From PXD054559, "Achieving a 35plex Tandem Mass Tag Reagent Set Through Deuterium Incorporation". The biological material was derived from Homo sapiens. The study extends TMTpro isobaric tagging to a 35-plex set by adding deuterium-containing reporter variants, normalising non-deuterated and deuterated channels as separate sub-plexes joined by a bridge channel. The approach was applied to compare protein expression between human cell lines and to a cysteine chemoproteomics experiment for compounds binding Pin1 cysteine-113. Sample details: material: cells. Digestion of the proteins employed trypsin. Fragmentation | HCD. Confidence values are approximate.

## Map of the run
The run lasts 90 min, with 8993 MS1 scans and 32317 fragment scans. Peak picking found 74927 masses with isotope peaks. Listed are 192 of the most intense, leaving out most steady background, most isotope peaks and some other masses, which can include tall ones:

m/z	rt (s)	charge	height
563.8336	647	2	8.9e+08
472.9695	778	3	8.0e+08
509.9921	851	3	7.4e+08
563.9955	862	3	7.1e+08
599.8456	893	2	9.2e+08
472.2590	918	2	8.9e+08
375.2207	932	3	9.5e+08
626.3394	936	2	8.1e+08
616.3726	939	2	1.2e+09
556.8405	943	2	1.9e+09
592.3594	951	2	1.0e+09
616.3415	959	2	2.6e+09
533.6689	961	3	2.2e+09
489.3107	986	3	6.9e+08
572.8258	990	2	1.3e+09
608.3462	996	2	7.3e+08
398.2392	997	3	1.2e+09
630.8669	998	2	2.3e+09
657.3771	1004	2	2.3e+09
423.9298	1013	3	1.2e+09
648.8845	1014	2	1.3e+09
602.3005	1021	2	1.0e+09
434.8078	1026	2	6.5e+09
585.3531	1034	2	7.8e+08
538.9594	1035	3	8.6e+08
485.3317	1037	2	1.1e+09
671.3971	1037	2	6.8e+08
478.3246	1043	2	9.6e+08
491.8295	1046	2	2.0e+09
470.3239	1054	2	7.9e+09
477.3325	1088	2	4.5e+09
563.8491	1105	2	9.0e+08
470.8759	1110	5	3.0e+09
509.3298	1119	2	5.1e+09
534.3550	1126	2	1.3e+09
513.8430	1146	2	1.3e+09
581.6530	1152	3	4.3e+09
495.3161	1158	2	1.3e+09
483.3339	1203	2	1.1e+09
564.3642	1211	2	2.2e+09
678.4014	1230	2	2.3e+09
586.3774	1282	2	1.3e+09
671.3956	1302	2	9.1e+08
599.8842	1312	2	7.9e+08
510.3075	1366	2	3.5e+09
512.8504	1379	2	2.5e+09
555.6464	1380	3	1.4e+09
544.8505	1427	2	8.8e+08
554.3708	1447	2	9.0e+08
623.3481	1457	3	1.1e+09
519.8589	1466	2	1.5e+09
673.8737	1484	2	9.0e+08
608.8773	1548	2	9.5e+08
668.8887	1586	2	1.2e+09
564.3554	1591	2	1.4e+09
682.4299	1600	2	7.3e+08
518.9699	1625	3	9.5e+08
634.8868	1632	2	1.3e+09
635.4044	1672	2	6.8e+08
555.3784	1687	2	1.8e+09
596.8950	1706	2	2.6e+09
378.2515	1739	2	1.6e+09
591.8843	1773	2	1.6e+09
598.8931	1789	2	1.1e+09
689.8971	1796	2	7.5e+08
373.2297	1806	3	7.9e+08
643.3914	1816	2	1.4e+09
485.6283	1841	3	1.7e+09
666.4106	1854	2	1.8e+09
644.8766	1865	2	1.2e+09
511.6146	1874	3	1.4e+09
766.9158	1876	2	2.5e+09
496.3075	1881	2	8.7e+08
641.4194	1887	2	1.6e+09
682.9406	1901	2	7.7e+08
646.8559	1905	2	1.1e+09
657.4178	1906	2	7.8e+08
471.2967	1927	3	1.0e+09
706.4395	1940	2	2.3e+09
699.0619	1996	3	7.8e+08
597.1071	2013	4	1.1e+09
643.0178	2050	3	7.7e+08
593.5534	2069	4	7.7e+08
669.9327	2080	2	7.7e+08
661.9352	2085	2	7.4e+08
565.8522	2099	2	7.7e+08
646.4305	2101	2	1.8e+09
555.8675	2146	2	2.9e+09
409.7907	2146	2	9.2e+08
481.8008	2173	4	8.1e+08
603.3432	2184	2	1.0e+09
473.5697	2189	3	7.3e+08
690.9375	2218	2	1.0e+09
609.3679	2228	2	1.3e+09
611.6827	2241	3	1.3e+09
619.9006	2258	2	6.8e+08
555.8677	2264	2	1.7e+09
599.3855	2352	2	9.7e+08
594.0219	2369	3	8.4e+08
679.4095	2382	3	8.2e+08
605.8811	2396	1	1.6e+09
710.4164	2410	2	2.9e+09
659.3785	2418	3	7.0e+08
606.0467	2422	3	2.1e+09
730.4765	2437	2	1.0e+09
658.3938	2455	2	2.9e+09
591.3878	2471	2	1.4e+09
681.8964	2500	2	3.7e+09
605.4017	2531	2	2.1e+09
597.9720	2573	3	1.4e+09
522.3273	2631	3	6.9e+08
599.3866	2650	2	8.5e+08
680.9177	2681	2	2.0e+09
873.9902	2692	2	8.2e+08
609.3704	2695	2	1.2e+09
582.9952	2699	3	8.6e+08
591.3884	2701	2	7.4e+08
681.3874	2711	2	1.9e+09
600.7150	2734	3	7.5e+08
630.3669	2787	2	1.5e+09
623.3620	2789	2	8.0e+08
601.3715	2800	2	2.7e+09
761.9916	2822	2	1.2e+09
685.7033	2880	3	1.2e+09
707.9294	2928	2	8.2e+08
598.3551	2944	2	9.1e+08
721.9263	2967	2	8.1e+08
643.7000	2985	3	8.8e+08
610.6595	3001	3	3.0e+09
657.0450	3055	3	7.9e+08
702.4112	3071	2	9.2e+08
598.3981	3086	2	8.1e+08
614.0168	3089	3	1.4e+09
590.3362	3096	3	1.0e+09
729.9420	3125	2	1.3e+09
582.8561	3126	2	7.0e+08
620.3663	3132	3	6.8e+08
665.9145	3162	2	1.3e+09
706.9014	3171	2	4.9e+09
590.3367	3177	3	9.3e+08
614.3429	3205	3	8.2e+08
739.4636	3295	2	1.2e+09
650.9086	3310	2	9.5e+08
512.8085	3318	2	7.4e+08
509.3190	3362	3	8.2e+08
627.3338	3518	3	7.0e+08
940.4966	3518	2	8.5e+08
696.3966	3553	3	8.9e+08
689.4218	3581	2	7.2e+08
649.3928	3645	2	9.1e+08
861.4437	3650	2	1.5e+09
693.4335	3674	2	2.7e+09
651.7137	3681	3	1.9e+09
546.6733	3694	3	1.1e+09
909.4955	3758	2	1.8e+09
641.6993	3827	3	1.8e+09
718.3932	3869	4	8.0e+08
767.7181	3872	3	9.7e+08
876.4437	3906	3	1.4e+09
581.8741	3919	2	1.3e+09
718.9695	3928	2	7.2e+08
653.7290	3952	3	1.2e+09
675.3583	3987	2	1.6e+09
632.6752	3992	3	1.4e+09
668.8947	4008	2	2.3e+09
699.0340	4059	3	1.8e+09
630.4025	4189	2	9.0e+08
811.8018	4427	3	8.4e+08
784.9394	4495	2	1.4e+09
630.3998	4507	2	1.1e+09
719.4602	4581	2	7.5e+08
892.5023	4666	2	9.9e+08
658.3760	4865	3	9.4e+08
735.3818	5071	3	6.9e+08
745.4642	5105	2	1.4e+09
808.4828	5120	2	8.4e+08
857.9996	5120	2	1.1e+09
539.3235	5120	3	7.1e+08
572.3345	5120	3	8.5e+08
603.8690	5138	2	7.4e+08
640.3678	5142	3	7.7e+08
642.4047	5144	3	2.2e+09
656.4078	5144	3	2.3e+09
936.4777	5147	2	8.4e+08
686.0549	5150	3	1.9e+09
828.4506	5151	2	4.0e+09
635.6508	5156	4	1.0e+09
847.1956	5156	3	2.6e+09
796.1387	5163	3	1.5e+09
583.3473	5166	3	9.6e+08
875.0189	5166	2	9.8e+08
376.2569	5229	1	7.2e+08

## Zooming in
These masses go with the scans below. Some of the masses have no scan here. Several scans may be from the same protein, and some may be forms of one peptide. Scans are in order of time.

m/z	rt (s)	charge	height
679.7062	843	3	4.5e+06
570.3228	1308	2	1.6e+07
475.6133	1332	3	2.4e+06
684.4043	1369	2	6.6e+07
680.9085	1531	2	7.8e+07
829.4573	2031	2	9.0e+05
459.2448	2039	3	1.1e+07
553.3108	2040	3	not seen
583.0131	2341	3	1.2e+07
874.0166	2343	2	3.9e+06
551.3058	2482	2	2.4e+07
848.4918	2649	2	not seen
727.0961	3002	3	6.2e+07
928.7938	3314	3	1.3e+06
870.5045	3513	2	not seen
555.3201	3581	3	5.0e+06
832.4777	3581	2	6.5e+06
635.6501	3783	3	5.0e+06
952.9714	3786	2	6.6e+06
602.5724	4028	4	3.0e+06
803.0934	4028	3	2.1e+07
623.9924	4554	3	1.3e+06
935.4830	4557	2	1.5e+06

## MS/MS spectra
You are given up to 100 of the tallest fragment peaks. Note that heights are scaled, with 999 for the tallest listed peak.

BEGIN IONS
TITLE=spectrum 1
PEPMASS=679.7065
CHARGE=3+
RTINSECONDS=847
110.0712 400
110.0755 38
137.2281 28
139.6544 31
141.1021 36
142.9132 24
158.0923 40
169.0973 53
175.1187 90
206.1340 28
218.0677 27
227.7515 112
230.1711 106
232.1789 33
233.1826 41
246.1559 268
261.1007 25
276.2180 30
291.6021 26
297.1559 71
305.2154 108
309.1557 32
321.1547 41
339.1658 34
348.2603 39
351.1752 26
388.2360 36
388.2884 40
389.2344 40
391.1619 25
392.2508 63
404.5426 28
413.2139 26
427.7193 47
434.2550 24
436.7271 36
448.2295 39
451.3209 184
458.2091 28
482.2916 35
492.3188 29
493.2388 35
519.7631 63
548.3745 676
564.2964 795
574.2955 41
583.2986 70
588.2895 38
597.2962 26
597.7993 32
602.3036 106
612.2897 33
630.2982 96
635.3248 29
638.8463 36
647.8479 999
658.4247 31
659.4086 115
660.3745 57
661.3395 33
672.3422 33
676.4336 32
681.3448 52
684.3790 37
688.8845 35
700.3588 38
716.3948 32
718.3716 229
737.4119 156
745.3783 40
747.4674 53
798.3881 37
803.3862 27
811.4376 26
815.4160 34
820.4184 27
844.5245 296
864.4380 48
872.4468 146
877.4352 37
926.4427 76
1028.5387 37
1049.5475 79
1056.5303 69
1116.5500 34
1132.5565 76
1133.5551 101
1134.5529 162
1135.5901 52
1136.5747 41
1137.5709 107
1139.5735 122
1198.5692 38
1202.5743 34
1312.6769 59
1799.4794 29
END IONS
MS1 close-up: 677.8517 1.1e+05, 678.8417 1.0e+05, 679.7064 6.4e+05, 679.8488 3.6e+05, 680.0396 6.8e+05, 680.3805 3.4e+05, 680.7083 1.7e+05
Fragment assignments:
- 451.3209: y1
- 548.3745: y2
- 676.4336: y3
- 747.4674: y4
- 844.5245: y5
- 660.3745: y10++
- 688.8845: y11++
- 737.4119: y12++
- 392.2508: b1
- 564.2964: b3
- 718.3716: b5
- 815.4160: b6
- 872.4468: b7
- 1056.5303: b9
- 597.2962: b10++
- 681.3448: b12++
- 745.3783: b13++
- 658.4247: y3-H2O
- 659.4086: y3-NH3
- 700.3588: b5-H2O
- 588.2895: b10-H2O++
- 672.3422: b12-H2O++
- 1028.5387: a9
- 141.1021: PA-CO internal
- 169.0973: PA internal
- 297.1559: PAQ internal
- 309.1557: PGPG internal
- 339.1658: PGPS internal
- 493.2388: PGPGPS internal
- 110.0712: imm(H)
- 305.2154: tag ion
- 597.7993: b10++ isotope
Peptide: (tmtpro)-SGDPGPGPSHPAQPK(tmtpro)
Estimated confidence: 99%

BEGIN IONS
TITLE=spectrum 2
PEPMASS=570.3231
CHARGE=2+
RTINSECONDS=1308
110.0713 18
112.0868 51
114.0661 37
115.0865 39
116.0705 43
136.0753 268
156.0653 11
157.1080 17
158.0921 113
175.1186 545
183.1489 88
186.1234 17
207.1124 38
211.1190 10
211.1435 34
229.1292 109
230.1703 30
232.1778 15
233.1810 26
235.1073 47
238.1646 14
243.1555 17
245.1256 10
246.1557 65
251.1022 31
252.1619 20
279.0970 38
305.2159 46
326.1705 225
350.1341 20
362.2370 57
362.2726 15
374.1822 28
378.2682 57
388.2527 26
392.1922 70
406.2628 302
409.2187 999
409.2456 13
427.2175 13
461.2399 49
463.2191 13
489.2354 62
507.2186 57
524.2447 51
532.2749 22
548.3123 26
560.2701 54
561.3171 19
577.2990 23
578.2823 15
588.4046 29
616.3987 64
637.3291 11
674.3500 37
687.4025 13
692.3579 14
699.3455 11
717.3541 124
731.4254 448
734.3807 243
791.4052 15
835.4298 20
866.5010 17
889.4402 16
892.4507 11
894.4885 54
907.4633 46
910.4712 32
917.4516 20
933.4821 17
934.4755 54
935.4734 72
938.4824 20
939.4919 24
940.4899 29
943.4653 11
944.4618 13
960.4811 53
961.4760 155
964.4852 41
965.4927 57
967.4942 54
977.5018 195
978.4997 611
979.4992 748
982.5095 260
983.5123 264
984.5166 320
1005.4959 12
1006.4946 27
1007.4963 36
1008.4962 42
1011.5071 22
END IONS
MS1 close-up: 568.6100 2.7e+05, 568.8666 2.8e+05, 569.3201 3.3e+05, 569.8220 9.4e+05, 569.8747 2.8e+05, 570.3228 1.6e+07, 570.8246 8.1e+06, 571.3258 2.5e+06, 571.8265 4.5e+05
Fragment assignments:
- 175.1186: y1
- 246.1557: y2
- 409.2187: y3
- 524.2447: y4
- 637.3291: y5
- 734.3807: y6
- 406.2628: b1
- 616.3987: b3
- 731.4254: b4
- 894.4885: b5
- 157.1080: y1-H2O
- 158.0921: y1-NH3
- 229.1292: y2-NH3
- 392.1922: y3-NH3
- 507.2186: y4-NH3
- 717.3541: y6-NH3
- 378.2682: a1
- 588.4046: a3
- 561.3171: p-H2O++
- 183.1489: PL-CO internal
- 207.1124: YA-CO internal
- 211.1435: PL internal
- 235.1073: YA internal
- 251.1022: DY-CO internal
- 279.0970: DY internal
- 326.1705: PLD internal
- 350.1341: DYA internal
- 463.2191: LDYA internal
- 489.2354: PLDY internal
- 560.2701: PLDYA internal
- 112.0868: imm(R-NH3)
- 136.0753: imm(Y)
- 305.2159: tag ion
Peptide: (tmtpro)-TPLDYAR
Estimated confidence: 60%
Alternatives: (tmtpro)-TPIDYAR, probability 40%

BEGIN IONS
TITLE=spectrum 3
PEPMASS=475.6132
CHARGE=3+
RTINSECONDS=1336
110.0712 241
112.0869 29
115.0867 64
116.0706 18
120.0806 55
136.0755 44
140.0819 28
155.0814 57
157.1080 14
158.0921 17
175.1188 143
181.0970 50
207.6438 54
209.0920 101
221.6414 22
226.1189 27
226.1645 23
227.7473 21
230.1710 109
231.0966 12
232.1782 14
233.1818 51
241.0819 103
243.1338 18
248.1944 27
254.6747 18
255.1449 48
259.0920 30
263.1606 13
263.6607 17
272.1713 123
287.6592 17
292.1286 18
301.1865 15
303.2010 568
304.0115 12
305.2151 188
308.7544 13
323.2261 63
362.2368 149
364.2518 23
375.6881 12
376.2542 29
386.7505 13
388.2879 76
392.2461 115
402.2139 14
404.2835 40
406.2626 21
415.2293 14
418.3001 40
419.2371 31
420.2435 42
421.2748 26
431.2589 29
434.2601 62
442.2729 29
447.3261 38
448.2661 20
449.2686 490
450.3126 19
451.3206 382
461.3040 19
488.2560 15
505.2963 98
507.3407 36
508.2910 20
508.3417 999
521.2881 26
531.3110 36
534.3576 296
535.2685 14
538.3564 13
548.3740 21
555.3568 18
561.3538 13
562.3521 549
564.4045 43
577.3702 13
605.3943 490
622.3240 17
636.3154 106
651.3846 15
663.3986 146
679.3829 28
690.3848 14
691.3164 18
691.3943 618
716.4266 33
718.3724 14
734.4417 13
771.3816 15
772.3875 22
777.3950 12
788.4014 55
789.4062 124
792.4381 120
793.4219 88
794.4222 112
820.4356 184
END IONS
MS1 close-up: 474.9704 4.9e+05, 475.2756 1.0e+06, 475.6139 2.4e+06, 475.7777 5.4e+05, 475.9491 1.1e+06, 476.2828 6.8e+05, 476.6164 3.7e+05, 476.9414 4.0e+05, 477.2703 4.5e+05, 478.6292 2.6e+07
Fragment assignments:
- 451.3206: y1
- 226.1645: y1++
- 508.3417: y2
- 254.6747: y2++
- 605.3943: y3
- 303.2010: y3++
- 734.4417: y4
- 392.2461: b1
- 449.2686: b2
- 562.3521: b3
- 691.3943: b4
- 820.4356: b5
- 716.4266: y4-H2O
- 508.2910: y7-H2O++
- 431.2589: b2-H2O
- 364.2518: a1
- 421.2748: a2
- 534.3576: a3
- 663.3986: a4
- 792.4381: a5
- 155.0814: PG internal
- 231.0966: EE-CO internal
- 241.0819: EE-H2O internal
- 243.1338: LE internal
- 259.0920: EE internal
- 305.2151: tag ion
Peptide: (tmtpro)-SGLEEPGK(tmtpro)
Estimated confidence: 99%

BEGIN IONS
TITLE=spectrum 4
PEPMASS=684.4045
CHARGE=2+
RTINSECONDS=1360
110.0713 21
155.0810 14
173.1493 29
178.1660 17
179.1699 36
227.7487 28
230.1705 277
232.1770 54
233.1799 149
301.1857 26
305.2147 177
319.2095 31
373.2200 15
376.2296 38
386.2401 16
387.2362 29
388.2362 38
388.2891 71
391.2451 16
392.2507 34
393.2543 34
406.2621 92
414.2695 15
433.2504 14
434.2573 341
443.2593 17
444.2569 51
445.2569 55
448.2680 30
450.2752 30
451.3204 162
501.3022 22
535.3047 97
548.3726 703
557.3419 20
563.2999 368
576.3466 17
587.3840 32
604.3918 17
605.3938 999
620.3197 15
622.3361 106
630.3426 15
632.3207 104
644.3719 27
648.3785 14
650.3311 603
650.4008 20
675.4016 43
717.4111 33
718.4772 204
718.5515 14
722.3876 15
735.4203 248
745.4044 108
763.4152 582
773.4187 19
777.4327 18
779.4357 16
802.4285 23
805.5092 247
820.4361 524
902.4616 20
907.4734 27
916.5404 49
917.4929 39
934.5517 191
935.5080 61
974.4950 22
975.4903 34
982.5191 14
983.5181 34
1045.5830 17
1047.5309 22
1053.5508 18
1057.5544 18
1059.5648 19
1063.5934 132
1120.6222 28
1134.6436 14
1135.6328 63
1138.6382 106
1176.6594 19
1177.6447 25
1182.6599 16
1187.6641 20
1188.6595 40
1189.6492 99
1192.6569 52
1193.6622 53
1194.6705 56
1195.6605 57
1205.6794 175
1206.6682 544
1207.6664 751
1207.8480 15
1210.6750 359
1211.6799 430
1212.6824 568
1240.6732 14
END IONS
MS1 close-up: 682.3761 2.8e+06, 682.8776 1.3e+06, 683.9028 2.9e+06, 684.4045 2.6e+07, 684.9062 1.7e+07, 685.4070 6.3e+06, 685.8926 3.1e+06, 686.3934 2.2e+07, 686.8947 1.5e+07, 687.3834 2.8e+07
Fragment assignments:
- 451.3204: y1
- 548.3726: y2
- 605.3938: y3
- 718.4772: y4
- 805.5092: y5
- 934.5517: y6
- 434.2573: b1
- 563.2999: b2
- 650.3311: b3
- 763.4152: b4
- 820.4361: b5
- 917.4929: b6
- 587.3840: y3-H2O
- 916.5404: y6-H2O
- 632.3207: b3-H2O
- 745.4044: b4-H2O
- 802.4285: b5-H2O
- 406.2621: a1
- 535.3047: a2
- 622.3361: a3
- 735.4203: a4
- 675.4016: p-H2O++
- 155.0810: GP internal
- 305.2147: tag ion
Peptide: (tmtpro)-EESLGPK(tmtpro)
Estimated confidence: 99%

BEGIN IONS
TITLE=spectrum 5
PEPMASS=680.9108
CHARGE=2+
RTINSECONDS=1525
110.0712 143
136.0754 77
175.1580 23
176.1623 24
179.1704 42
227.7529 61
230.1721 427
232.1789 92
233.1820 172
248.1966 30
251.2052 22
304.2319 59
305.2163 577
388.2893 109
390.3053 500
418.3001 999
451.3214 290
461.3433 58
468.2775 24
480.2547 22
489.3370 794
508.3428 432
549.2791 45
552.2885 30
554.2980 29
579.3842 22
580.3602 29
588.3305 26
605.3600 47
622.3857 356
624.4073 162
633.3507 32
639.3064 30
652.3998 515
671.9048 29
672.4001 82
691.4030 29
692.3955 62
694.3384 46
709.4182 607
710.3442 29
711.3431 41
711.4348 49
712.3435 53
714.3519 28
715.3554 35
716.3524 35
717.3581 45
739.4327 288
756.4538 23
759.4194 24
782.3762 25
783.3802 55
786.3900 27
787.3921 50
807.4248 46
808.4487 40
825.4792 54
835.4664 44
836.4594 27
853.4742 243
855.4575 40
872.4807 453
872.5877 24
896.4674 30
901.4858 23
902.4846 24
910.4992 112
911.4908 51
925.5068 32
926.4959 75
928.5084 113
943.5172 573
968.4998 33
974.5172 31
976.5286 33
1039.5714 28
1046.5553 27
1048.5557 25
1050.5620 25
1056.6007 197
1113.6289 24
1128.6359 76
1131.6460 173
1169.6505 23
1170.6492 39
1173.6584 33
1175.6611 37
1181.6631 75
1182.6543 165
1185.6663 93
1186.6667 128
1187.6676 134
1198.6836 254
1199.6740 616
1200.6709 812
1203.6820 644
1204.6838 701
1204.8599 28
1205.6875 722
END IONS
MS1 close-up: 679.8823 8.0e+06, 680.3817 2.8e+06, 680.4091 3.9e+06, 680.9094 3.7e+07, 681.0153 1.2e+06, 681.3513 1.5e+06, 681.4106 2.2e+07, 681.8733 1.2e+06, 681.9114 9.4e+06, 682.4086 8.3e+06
Fragment assignments:
- 451.3214: y1
- 508.3428: y2
- 622.3857: y3
- 709.4182: y4
- 872.4807: y5
- 943.5172: y6
- 418.3001: b1
- 489.3370: b2
- 652.3998: b3
- 739.4327: b4
- 853.4742: b5
- 910.4992: b6
- 605.3600: y3-NH3
- 691.4030: y4-H2O
- 692.3955: y4-NH3
- 855.4575: y5-NH3
- 925.5068: y6-H2O
- 926.4959: y6-NH3
- 835.4664: b5-H2O
- 390.3053: a1
- 461.3433: a2
- 624.4073: a3
- 711.4348: a4
- 825.4792: a5
- 671.9048: p-H2O++
- 672.4001: p-NH3++
- 136.0754: imm(Y)
- 305.2163: tag ion
Peptide: (tmtpro)-LAYSNGK(tmtpro)
Estimated confidence: 99%

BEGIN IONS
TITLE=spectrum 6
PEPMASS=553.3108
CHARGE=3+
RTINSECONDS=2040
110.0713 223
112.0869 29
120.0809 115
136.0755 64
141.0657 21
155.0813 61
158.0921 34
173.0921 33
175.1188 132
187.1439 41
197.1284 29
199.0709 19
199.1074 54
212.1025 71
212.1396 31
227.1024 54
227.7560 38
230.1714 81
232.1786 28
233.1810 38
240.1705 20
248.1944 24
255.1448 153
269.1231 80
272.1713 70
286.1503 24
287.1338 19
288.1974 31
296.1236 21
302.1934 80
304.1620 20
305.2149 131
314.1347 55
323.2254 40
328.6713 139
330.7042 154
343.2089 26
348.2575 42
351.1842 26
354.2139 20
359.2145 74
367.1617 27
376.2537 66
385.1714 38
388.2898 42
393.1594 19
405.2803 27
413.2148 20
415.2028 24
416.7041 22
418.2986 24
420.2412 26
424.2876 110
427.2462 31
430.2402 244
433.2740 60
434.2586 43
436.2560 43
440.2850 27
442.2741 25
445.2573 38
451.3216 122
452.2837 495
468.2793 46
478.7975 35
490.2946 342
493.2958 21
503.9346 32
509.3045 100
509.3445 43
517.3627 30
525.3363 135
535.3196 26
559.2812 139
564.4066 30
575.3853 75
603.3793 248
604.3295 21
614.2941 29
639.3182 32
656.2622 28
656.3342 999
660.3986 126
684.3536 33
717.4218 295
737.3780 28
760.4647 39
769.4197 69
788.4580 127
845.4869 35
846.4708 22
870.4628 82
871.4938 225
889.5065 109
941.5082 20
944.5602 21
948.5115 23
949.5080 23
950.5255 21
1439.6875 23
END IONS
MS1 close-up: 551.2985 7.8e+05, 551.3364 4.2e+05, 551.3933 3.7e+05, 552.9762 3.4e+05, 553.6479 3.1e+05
Fragment assignments:
- 175.1188: y1
- 272.1713: y2
- 343.2089: y3
- 430.2402: y4
- 559.2812: y5
- 656.3342: y6
- 328.6713: y6++
- 769.4197: y7
- 870.4628: y8
- 941.5082: y9
- 376.2537: b1
- 433.2740: b2
- 490.2946: b3
- 603.3793: b4
- 660.3986: b5
- 717.4218: b6
- 788.4580: b7
- 889.5065: b8
- 158.0921: y1-NH3
- 255.1448: y2-NH3
- 413.2148: y4-NH3
- 604.3295: y13-H2O++
- 871.4938: b8-H2O
- 348.2575: a1
- 405.2803: a2
- 575.3853: a4
- 760.4647: a7
- 155.0813: AT-H2O internal
- 173.0921: AT internal
- 199.1074: PE-CO internal
- 227.1024: PE internal
- 287.1338: GGAT internal
- 296.1236: PES-H2O internal
- 314.1347: PES internal
- 385.1714: PESA internal
- 112.0869: imm(R-NH3)
- 305.2149: tag ion
Peptide: (tmtpro)-AGGIGGATIPESAPR
Estimated confidence: 99%

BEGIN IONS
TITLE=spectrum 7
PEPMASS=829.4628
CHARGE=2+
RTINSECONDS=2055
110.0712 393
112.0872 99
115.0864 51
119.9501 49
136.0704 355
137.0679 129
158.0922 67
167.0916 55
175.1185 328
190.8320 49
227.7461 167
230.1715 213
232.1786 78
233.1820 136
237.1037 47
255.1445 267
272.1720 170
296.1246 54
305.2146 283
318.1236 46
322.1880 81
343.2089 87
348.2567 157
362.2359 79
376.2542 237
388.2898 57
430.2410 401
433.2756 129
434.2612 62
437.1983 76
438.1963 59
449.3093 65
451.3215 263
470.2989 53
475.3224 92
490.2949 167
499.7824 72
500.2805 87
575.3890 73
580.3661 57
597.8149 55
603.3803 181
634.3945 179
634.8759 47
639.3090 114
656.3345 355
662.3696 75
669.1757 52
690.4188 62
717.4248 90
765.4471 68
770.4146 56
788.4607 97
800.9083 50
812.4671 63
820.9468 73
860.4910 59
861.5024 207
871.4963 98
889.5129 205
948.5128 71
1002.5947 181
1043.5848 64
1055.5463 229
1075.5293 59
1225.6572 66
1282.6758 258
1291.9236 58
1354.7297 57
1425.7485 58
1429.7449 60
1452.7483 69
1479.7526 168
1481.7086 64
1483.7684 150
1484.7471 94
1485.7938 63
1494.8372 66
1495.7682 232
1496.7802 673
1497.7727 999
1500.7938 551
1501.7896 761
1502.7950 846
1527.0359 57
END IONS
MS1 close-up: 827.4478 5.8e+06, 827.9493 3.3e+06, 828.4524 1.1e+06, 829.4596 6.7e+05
The same neutral mass as scan 6, at another charge and at about the same time. The peaks in common include scan 6's b6, b7, b8, y1, y2, y3, y4 and y6.
Fragment assignments:
- 175.1185: y1
- 272.1720: y2
- 343.2089: y3
- 430.2410: y4
- 656.3345: y6
- 1055.5463: y11
- 1225.6572: y13
- 1282.6758: y14
- 376.2542: b1
- 433.2756: b2
- 490.2949: b3
- 603.3803: b4
- 717.4248: b6
- 788.4607: b7
- 889.5129: b8
- 1002.5947: b9
- 158.0922: y1-NH3
- 255.1445: y2-NH3
- 639.3090: y6-NH3
- 871.4963: b8-H2O
- 348.2567: a1
- 575.3890: a4
- 820.9468: p-NH3++
- 112.0872: imm(R-NH3)
- 305.2146: tag ion
Peptide: (tmtpro)-AGGIGGATIPESAPR
Estimated confidence: 99%

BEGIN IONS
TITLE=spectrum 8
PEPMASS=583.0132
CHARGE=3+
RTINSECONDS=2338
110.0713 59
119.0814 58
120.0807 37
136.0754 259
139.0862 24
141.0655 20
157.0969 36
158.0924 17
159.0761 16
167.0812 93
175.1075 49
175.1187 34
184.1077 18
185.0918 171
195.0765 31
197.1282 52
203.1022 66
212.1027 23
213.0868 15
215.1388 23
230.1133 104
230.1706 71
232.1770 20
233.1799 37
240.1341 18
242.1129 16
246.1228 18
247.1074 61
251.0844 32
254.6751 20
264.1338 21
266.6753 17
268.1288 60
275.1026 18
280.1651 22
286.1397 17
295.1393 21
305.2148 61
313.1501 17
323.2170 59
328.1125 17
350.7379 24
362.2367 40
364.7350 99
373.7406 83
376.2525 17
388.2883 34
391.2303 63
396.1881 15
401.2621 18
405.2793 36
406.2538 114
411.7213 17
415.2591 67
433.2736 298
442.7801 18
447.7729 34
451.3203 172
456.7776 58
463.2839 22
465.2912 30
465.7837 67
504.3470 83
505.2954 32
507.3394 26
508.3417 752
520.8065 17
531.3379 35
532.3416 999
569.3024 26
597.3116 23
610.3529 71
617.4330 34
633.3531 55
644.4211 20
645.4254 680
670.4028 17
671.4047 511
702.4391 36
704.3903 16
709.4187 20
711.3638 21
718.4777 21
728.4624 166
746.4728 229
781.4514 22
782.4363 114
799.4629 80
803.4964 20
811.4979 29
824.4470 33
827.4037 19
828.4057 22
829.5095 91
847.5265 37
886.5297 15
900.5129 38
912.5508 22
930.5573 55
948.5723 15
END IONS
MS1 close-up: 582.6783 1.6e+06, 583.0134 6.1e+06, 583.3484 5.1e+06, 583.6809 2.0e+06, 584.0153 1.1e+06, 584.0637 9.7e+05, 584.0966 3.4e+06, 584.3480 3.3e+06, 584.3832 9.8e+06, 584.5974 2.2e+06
Fragment assignments:
- 451.3203: y1
- 508.3417: y2
- 254.6751: y2++
- 671.4047: y3
- 799.4629: y4
- 900.5129: y5
- 362.2367: b1
- 433.2736: b2
- 532.3416: b3
- 645.4254: b4
- 746.4728: b5
- 847.5265: b6
- 948.5723: b7
- 781.4514: y4-H2O
- 782.4363: y4-NH3
- 415.2591: b2-H2O
- 728.4624: b5-H2O
- 829.5095: b6-H2O
- 930.5573: b7-H2O
- 405.2793: a2
- 504.3470: a3
- 617.4330: a4
- 718.4777: a5
- 175.1075: TT-CO internal
- 185.0918: TT-H2O internal
- 197.1282: LT-H2O internal
- 203.1022: TT internal
- 212.1027: TQ-H2O internal
- 215.1388: LT internal
- 230.1133: TQ internal
- 136.0754: imm(Y)
- 305.2148: tag ion
Peptide: (tmtpro)-GAVLTTTQYGK(tmtpro)
Estimated confidence: 99%

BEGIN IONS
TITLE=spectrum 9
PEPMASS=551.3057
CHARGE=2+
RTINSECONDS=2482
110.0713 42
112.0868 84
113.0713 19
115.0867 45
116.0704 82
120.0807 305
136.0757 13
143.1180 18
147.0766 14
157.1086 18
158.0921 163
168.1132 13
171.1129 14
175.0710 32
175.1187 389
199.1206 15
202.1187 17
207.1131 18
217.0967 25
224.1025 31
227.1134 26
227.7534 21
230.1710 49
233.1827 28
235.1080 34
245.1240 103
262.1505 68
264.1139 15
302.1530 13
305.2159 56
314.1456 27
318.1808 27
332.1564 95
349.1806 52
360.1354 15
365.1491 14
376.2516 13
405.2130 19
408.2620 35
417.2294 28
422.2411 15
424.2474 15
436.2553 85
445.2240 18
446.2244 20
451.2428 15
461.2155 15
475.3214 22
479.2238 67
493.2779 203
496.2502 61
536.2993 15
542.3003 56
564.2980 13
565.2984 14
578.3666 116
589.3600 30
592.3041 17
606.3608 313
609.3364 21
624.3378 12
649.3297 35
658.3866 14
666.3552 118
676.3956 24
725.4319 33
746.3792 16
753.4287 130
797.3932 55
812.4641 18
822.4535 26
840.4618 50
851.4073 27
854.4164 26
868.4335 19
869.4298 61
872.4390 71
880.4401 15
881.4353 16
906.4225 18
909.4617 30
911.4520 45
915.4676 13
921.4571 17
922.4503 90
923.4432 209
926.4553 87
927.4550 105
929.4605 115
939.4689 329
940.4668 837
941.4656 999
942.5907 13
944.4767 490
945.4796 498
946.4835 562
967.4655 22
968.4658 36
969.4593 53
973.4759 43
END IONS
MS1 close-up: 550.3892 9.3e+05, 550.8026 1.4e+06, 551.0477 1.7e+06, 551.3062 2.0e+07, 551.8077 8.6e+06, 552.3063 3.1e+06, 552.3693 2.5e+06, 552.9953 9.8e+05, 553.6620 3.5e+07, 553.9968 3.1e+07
Fragment assignments:
- 175.1187: y1
- 262.1505: y2
- 349.1806: y3
- 496.2502: y4
- 609.3364: y5
- 666.3552: y6
- 436.2553: b1
- 493.2779: b2
- 606.3608: b3
- 753.4287: b4
- 840.4618: b5
- 157.1086: y1-H2O
- 158.0921: y1-NH3
- 245.1240: y2-NH3
- 332.1564: y3-NH3
- 479.2238: y4-NH3
- 592.3041: y5-NH3
- 649.3297: y6-NH3
- 822.4535: b5-H2O
- 408.2620: a1
- 578.3666: a3
- 725.4319: a4
- 812.4641: a5
- 542.3003: p-H2O++
- 318.1808: GIF internal
- 405.2130: GIFS internal
- 112.0868: imm(R-NH3)
- 120.0807: imm(F)
- 305.2159: tag ion
Peptide: (tmtpro)-MGIFSSR
Estimated confidence: 99%

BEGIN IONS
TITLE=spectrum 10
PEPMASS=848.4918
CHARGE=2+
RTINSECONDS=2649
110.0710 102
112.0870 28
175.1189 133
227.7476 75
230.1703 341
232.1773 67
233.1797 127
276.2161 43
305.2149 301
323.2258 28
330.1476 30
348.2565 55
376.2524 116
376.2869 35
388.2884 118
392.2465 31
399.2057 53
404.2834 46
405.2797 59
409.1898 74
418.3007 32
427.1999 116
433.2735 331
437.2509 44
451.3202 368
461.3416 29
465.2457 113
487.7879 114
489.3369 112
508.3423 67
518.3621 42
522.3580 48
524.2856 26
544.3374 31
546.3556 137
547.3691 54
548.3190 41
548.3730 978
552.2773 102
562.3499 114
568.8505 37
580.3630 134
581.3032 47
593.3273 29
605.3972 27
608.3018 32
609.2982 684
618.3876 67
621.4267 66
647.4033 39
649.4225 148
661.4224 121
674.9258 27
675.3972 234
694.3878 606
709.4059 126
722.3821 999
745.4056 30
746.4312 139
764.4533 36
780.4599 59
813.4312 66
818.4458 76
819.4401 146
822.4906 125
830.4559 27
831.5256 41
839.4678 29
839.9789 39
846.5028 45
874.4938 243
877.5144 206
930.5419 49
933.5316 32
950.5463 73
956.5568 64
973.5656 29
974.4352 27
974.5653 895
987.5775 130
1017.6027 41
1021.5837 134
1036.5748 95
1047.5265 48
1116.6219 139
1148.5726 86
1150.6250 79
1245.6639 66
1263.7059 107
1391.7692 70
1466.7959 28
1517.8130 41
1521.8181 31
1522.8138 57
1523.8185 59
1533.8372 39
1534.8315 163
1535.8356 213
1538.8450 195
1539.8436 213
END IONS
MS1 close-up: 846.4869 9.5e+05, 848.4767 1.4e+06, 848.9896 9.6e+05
Fragment assignments:
- 451.3202: y1
- 580.3630: y2
- 709.4059: y3
- 822.4906: y4
- 950.5463: y5
- 1021.5837: y6
- 1150.6250: y7
- 1263.7059: y8
- 433.2735: b1
- 546.3556: b2
- 675.3972: b3
- 746.4312: b4
- 874.4938: b5
- 987.5775: b6
- 1116.6219: b7
- 1245.6639: b8
- 562.3499: y2-H2O
- 405.2797: a1
- 518.3621: a2
- 647.4033: a3
- 846.5028: a5
- 839.9789: p-NH3++
- 305.2149: tag ion
Peptide: (tmtpro)-QLEAQLEEK(tmtpro)
Estimated confidence: 99%

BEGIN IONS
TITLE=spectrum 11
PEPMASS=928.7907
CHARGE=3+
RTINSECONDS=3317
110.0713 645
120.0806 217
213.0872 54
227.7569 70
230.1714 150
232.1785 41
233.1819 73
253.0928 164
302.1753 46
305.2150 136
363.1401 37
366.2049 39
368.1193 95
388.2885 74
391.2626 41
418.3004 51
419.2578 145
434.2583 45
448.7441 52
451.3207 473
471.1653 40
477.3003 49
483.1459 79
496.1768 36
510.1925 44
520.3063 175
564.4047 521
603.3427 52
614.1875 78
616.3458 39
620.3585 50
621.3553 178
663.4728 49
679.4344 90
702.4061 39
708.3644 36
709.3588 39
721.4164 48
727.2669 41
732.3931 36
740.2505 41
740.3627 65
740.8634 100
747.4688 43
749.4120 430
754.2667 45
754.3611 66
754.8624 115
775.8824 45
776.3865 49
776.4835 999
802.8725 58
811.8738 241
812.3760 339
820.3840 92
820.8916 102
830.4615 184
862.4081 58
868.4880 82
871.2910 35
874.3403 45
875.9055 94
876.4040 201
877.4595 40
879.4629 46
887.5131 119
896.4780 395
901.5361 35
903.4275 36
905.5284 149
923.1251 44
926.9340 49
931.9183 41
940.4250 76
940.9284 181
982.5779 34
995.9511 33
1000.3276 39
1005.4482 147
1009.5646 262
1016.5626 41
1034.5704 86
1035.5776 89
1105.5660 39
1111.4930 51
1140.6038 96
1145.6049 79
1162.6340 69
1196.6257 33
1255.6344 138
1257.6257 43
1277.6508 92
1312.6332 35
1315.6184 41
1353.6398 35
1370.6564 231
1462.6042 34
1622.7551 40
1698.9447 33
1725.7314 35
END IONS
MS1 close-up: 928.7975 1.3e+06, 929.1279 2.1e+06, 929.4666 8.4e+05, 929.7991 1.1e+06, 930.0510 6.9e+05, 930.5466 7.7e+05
Fragment assignments:
- 451.3207: y1
- 564.4047: y2
- 679.4344: y3
- 776.4835: y4
- 905.5284: y5
- 1034.5704: y6
- 1162.6340: y7
- 1277.6508: y8
- 419.2578: b1
- 520.3063: b2
- 621.3553: b3
- 749.4120: b4
- 896.4780: b5
- 1009.5646: b6
- 1140.6038: b7
- 1255.6344: b8
- 1370.6564: b9
- 754.3611: b10++
- 1622.7551: b11
- 811.8738: b11++
- 875.9055: b12++
- 940.4250: b13++
- 887.5131: y5-H2O
- 1016.5626: y6-H2O
- 1145.6049: y7-NH3
- 603.3427: b3-H2O
- 732.3931: b4-NH3
- 879.4629: b5-NH3
- 1353.6398: b9-NH3
- 802.8725: b11-H2O++
- 931.9183: b13-NH3++
- 995.9511: b14-H2O++
- 391.2626: a1
- 721.4164: a4
- 868.4880: a5
- 923.1251: p-NH3+++
- 213.0872: PD internal
- 253.0928: DH internal
- 368.1193: DDH internal
- 483.1459: DDHD internal
- 496.1768: DHDQ internal
- 510.1925: HDQE internal
- 110.0713: imm(H)
- 120.0806: imm(F)
- 305.2150: tag ion
- 754.8624: b10++ isotope
- 812.3760: b11++ isotope
- 1035.5776: y6 isotope
Peptide: (tmtpro)-NTTQFLMDDHDQEEPDLK(tmtpro)
Estimated confidence: 99%

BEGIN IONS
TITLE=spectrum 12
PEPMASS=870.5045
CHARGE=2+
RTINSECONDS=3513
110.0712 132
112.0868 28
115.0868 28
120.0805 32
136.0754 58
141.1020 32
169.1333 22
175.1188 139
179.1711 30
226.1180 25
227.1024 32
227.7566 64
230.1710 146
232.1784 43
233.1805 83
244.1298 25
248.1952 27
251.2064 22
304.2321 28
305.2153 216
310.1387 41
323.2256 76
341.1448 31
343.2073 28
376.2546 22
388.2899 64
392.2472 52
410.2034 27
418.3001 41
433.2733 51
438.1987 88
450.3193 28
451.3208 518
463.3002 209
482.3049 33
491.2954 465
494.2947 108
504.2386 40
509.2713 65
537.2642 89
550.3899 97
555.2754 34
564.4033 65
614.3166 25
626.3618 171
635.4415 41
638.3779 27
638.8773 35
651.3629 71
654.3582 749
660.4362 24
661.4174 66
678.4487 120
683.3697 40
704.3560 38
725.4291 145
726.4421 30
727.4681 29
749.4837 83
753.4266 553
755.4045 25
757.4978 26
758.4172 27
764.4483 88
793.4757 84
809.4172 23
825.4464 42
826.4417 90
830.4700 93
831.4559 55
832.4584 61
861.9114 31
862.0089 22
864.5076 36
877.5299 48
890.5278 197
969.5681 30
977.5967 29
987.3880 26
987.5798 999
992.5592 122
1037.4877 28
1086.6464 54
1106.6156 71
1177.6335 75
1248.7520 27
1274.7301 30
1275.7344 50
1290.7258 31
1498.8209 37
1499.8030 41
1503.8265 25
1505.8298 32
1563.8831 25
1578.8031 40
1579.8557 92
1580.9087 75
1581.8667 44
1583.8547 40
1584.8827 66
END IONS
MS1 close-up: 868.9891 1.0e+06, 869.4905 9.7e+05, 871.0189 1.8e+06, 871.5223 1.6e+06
Fragment assignments:
- 451.3208: y1
- 550.3899: y2
- 678.4487: y3
- 793.4757: y4
- 890.5278: y5
- 987.5798: y6
- 494.2947: y6++
- 1086.6464: y7
- 491.2954: b1
- 654.3582: b2
- 753.4266: b3
- 660.4362: y3-H2O
- 661.4174: y3-NH3
- 969.5681: y6-H2O
- 463.3002: a1
- 626.3618: a2
- 725.4291: a3
- 310.1387: PPD internal
- 341.1448: PDQ internal
- 438.1987: PPDQ internal
- 537.2642: PPDQV internal
- 136.0754: imm(Y)
- 305.2153: tag ion
Peptide: (tmtpro)-WYVPPDQVK(tmtpro)
Estimated confidence: 99%

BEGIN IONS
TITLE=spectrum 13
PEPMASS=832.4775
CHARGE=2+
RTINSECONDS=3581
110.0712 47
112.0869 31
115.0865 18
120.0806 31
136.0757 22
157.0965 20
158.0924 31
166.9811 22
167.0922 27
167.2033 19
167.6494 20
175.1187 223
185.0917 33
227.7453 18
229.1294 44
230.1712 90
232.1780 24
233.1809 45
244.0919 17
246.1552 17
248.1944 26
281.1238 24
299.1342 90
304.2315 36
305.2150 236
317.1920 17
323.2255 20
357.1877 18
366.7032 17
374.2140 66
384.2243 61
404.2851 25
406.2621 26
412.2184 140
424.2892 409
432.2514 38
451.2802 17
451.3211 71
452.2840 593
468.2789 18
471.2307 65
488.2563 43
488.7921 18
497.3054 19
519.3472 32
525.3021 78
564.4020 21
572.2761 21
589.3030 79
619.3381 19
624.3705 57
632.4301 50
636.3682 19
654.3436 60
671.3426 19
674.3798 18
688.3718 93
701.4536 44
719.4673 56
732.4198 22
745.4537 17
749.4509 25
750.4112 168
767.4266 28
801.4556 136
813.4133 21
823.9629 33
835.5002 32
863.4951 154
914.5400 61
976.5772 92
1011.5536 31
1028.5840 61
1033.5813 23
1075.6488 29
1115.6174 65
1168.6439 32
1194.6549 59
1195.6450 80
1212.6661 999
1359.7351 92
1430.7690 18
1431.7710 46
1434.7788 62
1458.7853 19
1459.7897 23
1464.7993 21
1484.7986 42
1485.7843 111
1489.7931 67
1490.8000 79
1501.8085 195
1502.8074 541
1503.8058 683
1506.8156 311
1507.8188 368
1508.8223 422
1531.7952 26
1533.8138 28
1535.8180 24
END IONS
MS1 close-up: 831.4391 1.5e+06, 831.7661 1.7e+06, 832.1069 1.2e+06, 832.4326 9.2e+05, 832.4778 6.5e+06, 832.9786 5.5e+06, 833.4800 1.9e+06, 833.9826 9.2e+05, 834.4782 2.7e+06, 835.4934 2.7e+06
Fragment assignments:
- 175.1187: y1
- 246.1552: y2
- 317.1920: y3
- 374.2140: y4
- 488.2563: y5
- 589.3030: y6
- 688.3718: y7
- 801.4556: y8
- 914.5400: y9
- 1028.5840: y10
- 1115.6174: y11
- 1212.6661: y12
- 452.2840: b1
- 636.3682: b3
- 750.4112: b4
- 863.4951: b5
- 976.5772: b6
- 1075.6488: b7
- 158.0924: y1-NH3
- 229.1294: y2-NH3
- 357.1877: y4-NH3
- 471.2307: y5-NH3
- 572.2761: y6-NH3
- 671.3426: y7-NH3
- 1011.5536: y10-NH3
- 1194.6549: y12-H2O
- 1195.6450: y12-NH3
- 424.2892: a1
- 835.5002: a5
- 823.9629: p-NH3++
- 157.0965: PS-CO internal
- 185.0917: PS internal
- 281.1238: PSN-H2O internal
- 299.1342: PSN internal
- 412.2184: PSNI internal
- 525.3021: PSNII internal
- 624.3705: PSNIIV internal
- 112.0869: imm(R-NH3)
- 120.0806: imm(F)
- 305.2150: tag ion
Peptide: (tmtpro)-FPSNIIVTNGAAR
Estimated confidence: 99%

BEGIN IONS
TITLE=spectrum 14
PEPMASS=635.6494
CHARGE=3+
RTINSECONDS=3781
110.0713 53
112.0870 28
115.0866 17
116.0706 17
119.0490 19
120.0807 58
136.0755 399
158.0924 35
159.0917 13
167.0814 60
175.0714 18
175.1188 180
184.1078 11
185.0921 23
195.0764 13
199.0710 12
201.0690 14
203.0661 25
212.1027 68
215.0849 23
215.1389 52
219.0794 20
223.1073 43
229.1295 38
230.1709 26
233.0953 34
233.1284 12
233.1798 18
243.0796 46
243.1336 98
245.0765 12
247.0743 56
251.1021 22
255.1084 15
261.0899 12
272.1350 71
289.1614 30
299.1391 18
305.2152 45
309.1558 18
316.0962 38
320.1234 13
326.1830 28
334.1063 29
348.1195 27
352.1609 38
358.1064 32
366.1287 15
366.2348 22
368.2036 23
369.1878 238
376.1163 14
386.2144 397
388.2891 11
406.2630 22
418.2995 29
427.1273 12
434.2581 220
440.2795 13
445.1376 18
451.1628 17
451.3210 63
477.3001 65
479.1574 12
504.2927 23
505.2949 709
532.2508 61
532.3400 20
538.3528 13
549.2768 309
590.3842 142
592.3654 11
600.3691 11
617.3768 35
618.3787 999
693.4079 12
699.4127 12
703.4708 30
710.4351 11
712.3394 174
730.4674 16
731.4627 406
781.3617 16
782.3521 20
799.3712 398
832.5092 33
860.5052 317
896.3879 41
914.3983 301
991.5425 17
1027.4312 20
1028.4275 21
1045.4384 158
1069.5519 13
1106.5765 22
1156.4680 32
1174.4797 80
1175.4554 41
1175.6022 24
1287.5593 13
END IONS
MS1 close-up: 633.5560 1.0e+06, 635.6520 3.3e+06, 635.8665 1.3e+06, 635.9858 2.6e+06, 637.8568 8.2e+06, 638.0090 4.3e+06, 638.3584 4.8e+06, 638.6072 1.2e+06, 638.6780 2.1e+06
Fragment assignments:
- 175.1188: y1
- 289.1614: y2
- 386.2144: y3
- 549.2768: y4
- 712.3394: y5
- 799.3712: y6
- 914.3983: y7
- 1045.4384: y8
- 1174.4797: y9
- 1287.5593: y10
- 434.2581: b1
- 505.2949: b2
- 618.3787: b3
- 731.4627: b4
- 860.5052: b5
- 991.5425: b6
- 1106.5765: b7
- 158.0924: y1-NH3
- 272.1350: y2-NH3
- 368.2036: y3-H2O
- 369.1878: y3-NH3
- 532.2508: y4-NH3
- 781.3617: y6-H2O
- 782.3521: y6-NH3
- 896.3879: y7-H2O
- 1027.4312: y8-H2O
- 1156.4680: y9-H2O
- 600.3691: b3-H2O
- 1175.6022: b8-H2O
- 406.2630: a1
- 477.3001: a2
- 590.3842: a3
- 703.4708: a4
- 832.5092: a5
- 175.0714: DS-CO internal
- 184.1078: PN-CO internal
- 203.0661: DS internal
- 212.1027: PN internal
- 215.1389: LE-CO internal
- 219.0794: MD-CO internal
- 223.1073: SY-CO internal
- 233.0953: EM-CO internal
- 243.0796: EM-H2O internal
- 243.1336: LE internal
- 247.0743: MD internal
- 251.1021: SY internal
- 261.0899: EM internal
- 316.0962: MDS-H2O internal
- 334.1063: MDS internal
- 348.1195: DSY-H2O internal
- 358.1064: EMD-H2O internal
- 366.1287: DSY internal
- 376.1163: EMD internal
- 112.0870: imm(R-NH3)
- 136.0755: imm(Y)
- 305.2152: tag ion
- 1028.4275: y8-H2O isotope
Peptide: (tmtpro)-EAILEMDSYYPNR
Estimated confidence: 99%

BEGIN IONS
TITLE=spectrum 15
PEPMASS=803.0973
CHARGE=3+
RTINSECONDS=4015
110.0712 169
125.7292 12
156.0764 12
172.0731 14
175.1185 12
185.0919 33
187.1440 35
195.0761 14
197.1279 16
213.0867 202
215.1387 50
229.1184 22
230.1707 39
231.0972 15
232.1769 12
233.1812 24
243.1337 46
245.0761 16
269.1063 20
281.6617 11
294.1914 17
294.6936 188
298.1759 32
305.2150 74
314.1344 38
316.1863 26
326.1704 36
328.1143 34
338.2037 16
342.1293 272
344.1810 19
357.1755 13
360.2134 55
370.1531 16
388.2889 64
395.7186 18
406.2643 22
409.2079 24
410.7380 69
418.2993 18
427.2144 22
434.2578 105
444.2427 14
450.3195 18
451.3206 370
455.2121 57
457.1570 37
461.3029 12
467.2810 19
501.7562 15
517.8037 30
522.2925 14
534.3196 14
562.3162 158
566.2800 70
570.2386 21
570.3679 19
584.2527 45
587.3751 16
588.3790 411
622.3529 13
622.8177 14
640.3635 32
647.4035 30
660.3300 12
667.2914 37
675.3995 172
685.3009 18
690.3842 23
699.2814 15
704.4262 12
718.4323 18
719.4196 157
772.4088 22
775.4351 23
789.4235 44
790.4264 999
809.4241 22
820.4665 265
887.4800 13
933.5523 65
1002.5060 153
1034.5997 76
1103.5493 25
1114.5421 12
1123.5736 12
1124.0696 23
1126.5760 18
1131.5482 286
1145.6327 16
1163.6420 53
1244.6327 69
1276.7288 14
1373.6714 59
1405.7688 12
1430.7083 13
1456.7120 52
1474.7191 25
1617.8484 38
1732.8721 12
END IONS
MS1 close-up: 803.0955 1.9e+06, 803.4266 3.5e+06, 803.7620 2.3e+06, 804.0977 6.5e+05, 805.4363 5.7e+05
Fragment assignments:
- 451.3206: y1
- 588.3790: y2
- 294.6936: y2++
- 719.4196: y3
- 360.2134: y3++
- 820.4665: y4
- 410.7380: y4++
- 933.5523: y5
- 467.2810: y5++
- 1034.5997: y6
- 517.8037: y6++
- 1163.6420: y7
- 1276.7288: y8
- 1405.7688: y9
- 1617.8484: y11
- 809.4241: y11++
- 1732.8721: y12
- 434.2578: b1
- 562.3162: b2
- 675.3995: b3
- 790.4264: b4
- 887.4800: b5
- 1002.5060: b6
- 1131.5482: b7
- 1244.6327: b8
- 1373.6714: b9
- 1474.7191: b10
- 570.3679: y2-H2O
- 1145.6327: y7-H2O
- 772.4088: b4-H2O
- 1456.7120: b10-H2O
- 406.2643: a1
- 534.3196: a2
- 647.4035: a3
- 1103.5493: a7
- 185.0919: DP-CO internal
- 187.1440: TI-CO internal
- 197.1279: TI-H2O internal
- 213.0867: DP internal
- 215.1387: TI internal
- 229.1184: LD internal
- 231.0972: ET internal
- 243.1337: EL internal
- 245.0761: DE internal
- 269.1063: MH internal
- 298.1759: TIT-H2O internal
- 316.1863: TIT internal
- 326.1704: LDP internal
- 328.1143: DPD internal
- 342.1293: PDE internal
- 344.1810: LET internal
- 357.1755: QLD internal
- 370.1531: TMH internal
- 455.2121: PDEL internal
- 457.1570: DPDE internal
- 584.2527: PDELE internal
- 685.3009: PDELET internal
- 110.0712: imm(H)
- 305.2150: tag ion
Peptide: (tmtpro)-EQLDPDELETITMHK(tmtpro)
Estimated confidence: 99%

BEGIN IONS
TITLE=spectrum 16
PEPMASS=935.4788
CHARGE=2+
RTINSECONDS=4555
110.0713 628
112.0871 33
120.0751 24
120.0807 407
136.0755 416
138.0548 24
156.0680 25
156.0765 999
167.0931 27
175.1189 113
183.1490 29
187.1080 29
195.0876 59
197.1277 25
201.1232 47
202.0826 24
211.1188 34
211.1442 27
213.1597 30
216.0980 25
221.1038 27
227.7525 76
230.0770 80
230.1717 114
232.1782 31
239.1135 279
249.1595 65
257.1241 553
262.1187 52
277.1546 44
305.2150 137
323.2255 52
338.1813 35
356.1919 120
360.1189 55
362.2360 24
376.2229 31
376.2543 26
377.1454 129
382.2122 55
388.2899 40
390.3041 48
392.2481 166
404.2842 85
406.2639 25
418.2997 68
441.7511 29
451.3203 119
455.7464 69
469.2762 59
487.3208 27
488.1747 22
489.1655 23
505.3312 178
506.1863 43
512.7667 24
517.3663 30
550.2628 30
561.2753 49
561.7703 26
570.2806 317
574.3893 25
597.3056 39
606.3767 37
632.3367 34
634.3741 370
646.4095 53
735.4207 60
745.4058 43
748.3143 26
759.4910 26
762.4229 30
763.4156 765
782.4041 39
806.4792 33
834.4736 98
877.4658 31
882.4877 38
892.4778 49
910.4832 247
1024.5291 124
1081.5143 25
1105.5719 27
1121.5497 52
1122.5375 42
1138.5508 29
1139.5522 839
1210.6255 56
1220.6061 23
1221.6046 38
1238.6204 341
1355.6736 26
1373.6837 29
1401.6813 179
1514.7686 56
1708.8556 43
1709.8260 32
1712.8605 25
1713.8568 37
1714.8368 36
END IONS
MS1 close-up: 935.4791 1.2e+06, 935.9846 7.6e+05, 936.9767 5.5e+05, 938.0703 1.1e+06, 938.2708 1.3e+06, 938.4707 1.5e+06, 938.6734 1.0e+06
Fragment assignments:
- 156.0765: y1
- 257.1241: y2
- 356.1919: y3
- 469.2762: y4
- 632.3367: y5
- 392.2481: b1
- 505.3312: b2
- 634.3741: b3
- 763.4156: b4
- 910.4832: b5
- 1024.5291: b6
- 1139.5522: b7
- 1238.6204: b8
- 1401.6813: b9
- 1514.7686: b10
- 239.1135: y2-H2O
- 338.1813: y3-H2O
- 487.3208: b2-H2O
- 745.4058: b4-H2O
- 892.4778: b5-H2O
- 1121.5497: b7-H2O
- 1220.6061: b8-H2O
- 1221.6046: b8-NH3
- 606.3767: a3
- 735.4207: a4
- 882.4877: a5
- 1210.6255: a8
- 1373.6837: a9
- 201.1232: VT internal
- 202.0826: ND-CO internal
- 213.1597: LV internal
- 230.0770: ND internal
- 249.1595: YL-CO internal
- 262.1187: FN internal
- 277.1546: YL internal
- 376.2229: VYL internal
- 377.1454: FND internal
- 506.1863: EFND internal
- 110.0713: imm(H)
- 120.0807: imm(F)
- 136.0755: imm(Y)
- 305.2150: tag ion
Peptide: (tmtpro)-SLEEFNDVYLVTH
Estimated confidence: 99%

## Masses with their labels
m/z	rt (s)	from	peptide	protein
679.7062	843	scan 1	(tmtpro)-SGDPGPGPSHPAQPK(tmtpro)	PROSER2
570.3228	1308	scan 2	(tmtpro)-TPLDYAR (I or L uncertain)	CLPB (or a close relative)
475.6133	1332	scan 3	(tmtpro)-SGLEEPGK(tmtpro)	PPFIA3
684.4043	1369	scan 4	(tmtpro)-EESLGPK(tmtpro)	EXOSC7
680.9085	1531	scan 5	(tmtpro)-LAYSNGK(tmtpro)	XPO1
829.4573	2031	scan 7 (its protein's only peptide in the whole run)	(tmtpro)-AGGIGGATIPESAPR	PRR36 (rests on one peptide)
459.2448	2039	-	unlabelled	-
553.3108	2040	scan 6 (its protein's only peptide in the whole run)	(tmtpro)-AGGIGGATIPESAPR	PRR36 (rests on one peptide)
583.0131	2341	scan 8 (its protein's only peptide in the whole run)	(tmtpro)-GAVLTTTQYGK(tmtpro)	NUFIP1 (rests on one peptide)
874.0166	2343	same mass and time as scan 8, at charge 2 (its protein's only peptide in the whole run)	(tmtpro)-GAVLTTTQYGK(tmtpro)	NUFIP1 (rests on one peptide)
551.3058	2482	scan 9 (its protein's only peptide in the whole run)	(tmtpro)-MGIFSSR	ALG5 (rests on one peptide)
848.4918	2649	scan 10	(tmtpro)-QLEAQLEEK(tmtpro)	PPFIA3
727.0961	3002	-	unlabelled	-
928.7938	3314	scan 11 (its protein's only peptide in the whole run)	(tmtpro)-NTTQFLMDDHDQEEPDLK(tmtpro)	HEXIM1 (rests on one peptide)
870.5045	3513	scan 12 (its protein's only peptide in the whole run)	(tmtpro)-WYVPPDQVK(tmtpro)	AGFG2 (rests on one peptide)
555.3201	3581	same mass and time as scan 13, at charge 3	(tmtpro)-FPSNIIVTNGAAR	PROSER2
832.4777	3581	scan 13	(tmtpro)-FPSNIIVTNGAAR	PROSER2
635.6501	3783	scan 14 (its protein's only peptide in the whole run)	(tmtpro)-EAILEMDSYYPNR	PLEKHG3 (rests on one peptide)
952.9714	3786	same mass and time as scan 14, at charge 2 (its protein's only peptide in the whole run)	(tmtpro)-EAILEMDSYYPNR	PLEKHG3 (rests on one peptide)
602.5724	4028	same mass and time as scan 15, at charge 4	(tmtpro)-EQLDPDELETITMHK(tmtpro)	UGGT1
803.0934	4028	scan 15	(tmtpro)-EQLDPDELETITMHK(tmtpro)	UGGT1
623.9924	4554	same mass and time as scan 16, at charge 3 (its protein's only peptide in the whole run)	(tmtpro)-SLEEFNDVYLVTH	MAPK14 (rests on one peptide)
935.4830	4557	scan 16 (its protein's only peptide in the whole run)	(tmtpro)-SLEEFNDVYLVTH	MAPK14 (rests on one peptide)

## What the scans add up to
- Scans 1 and 13: 2 peptides of Proline and serine-rich protein 2 (PROSER2, Q86WR7). These scans cover residues 235-249 and 253-265 of its 435 residues.
- Scans 3 and 10: 2 peptides of Liprin-alpha-3 (PPFIA3, O75145). These scans cover residues 207-214 and 401-409 of its 1194 residues.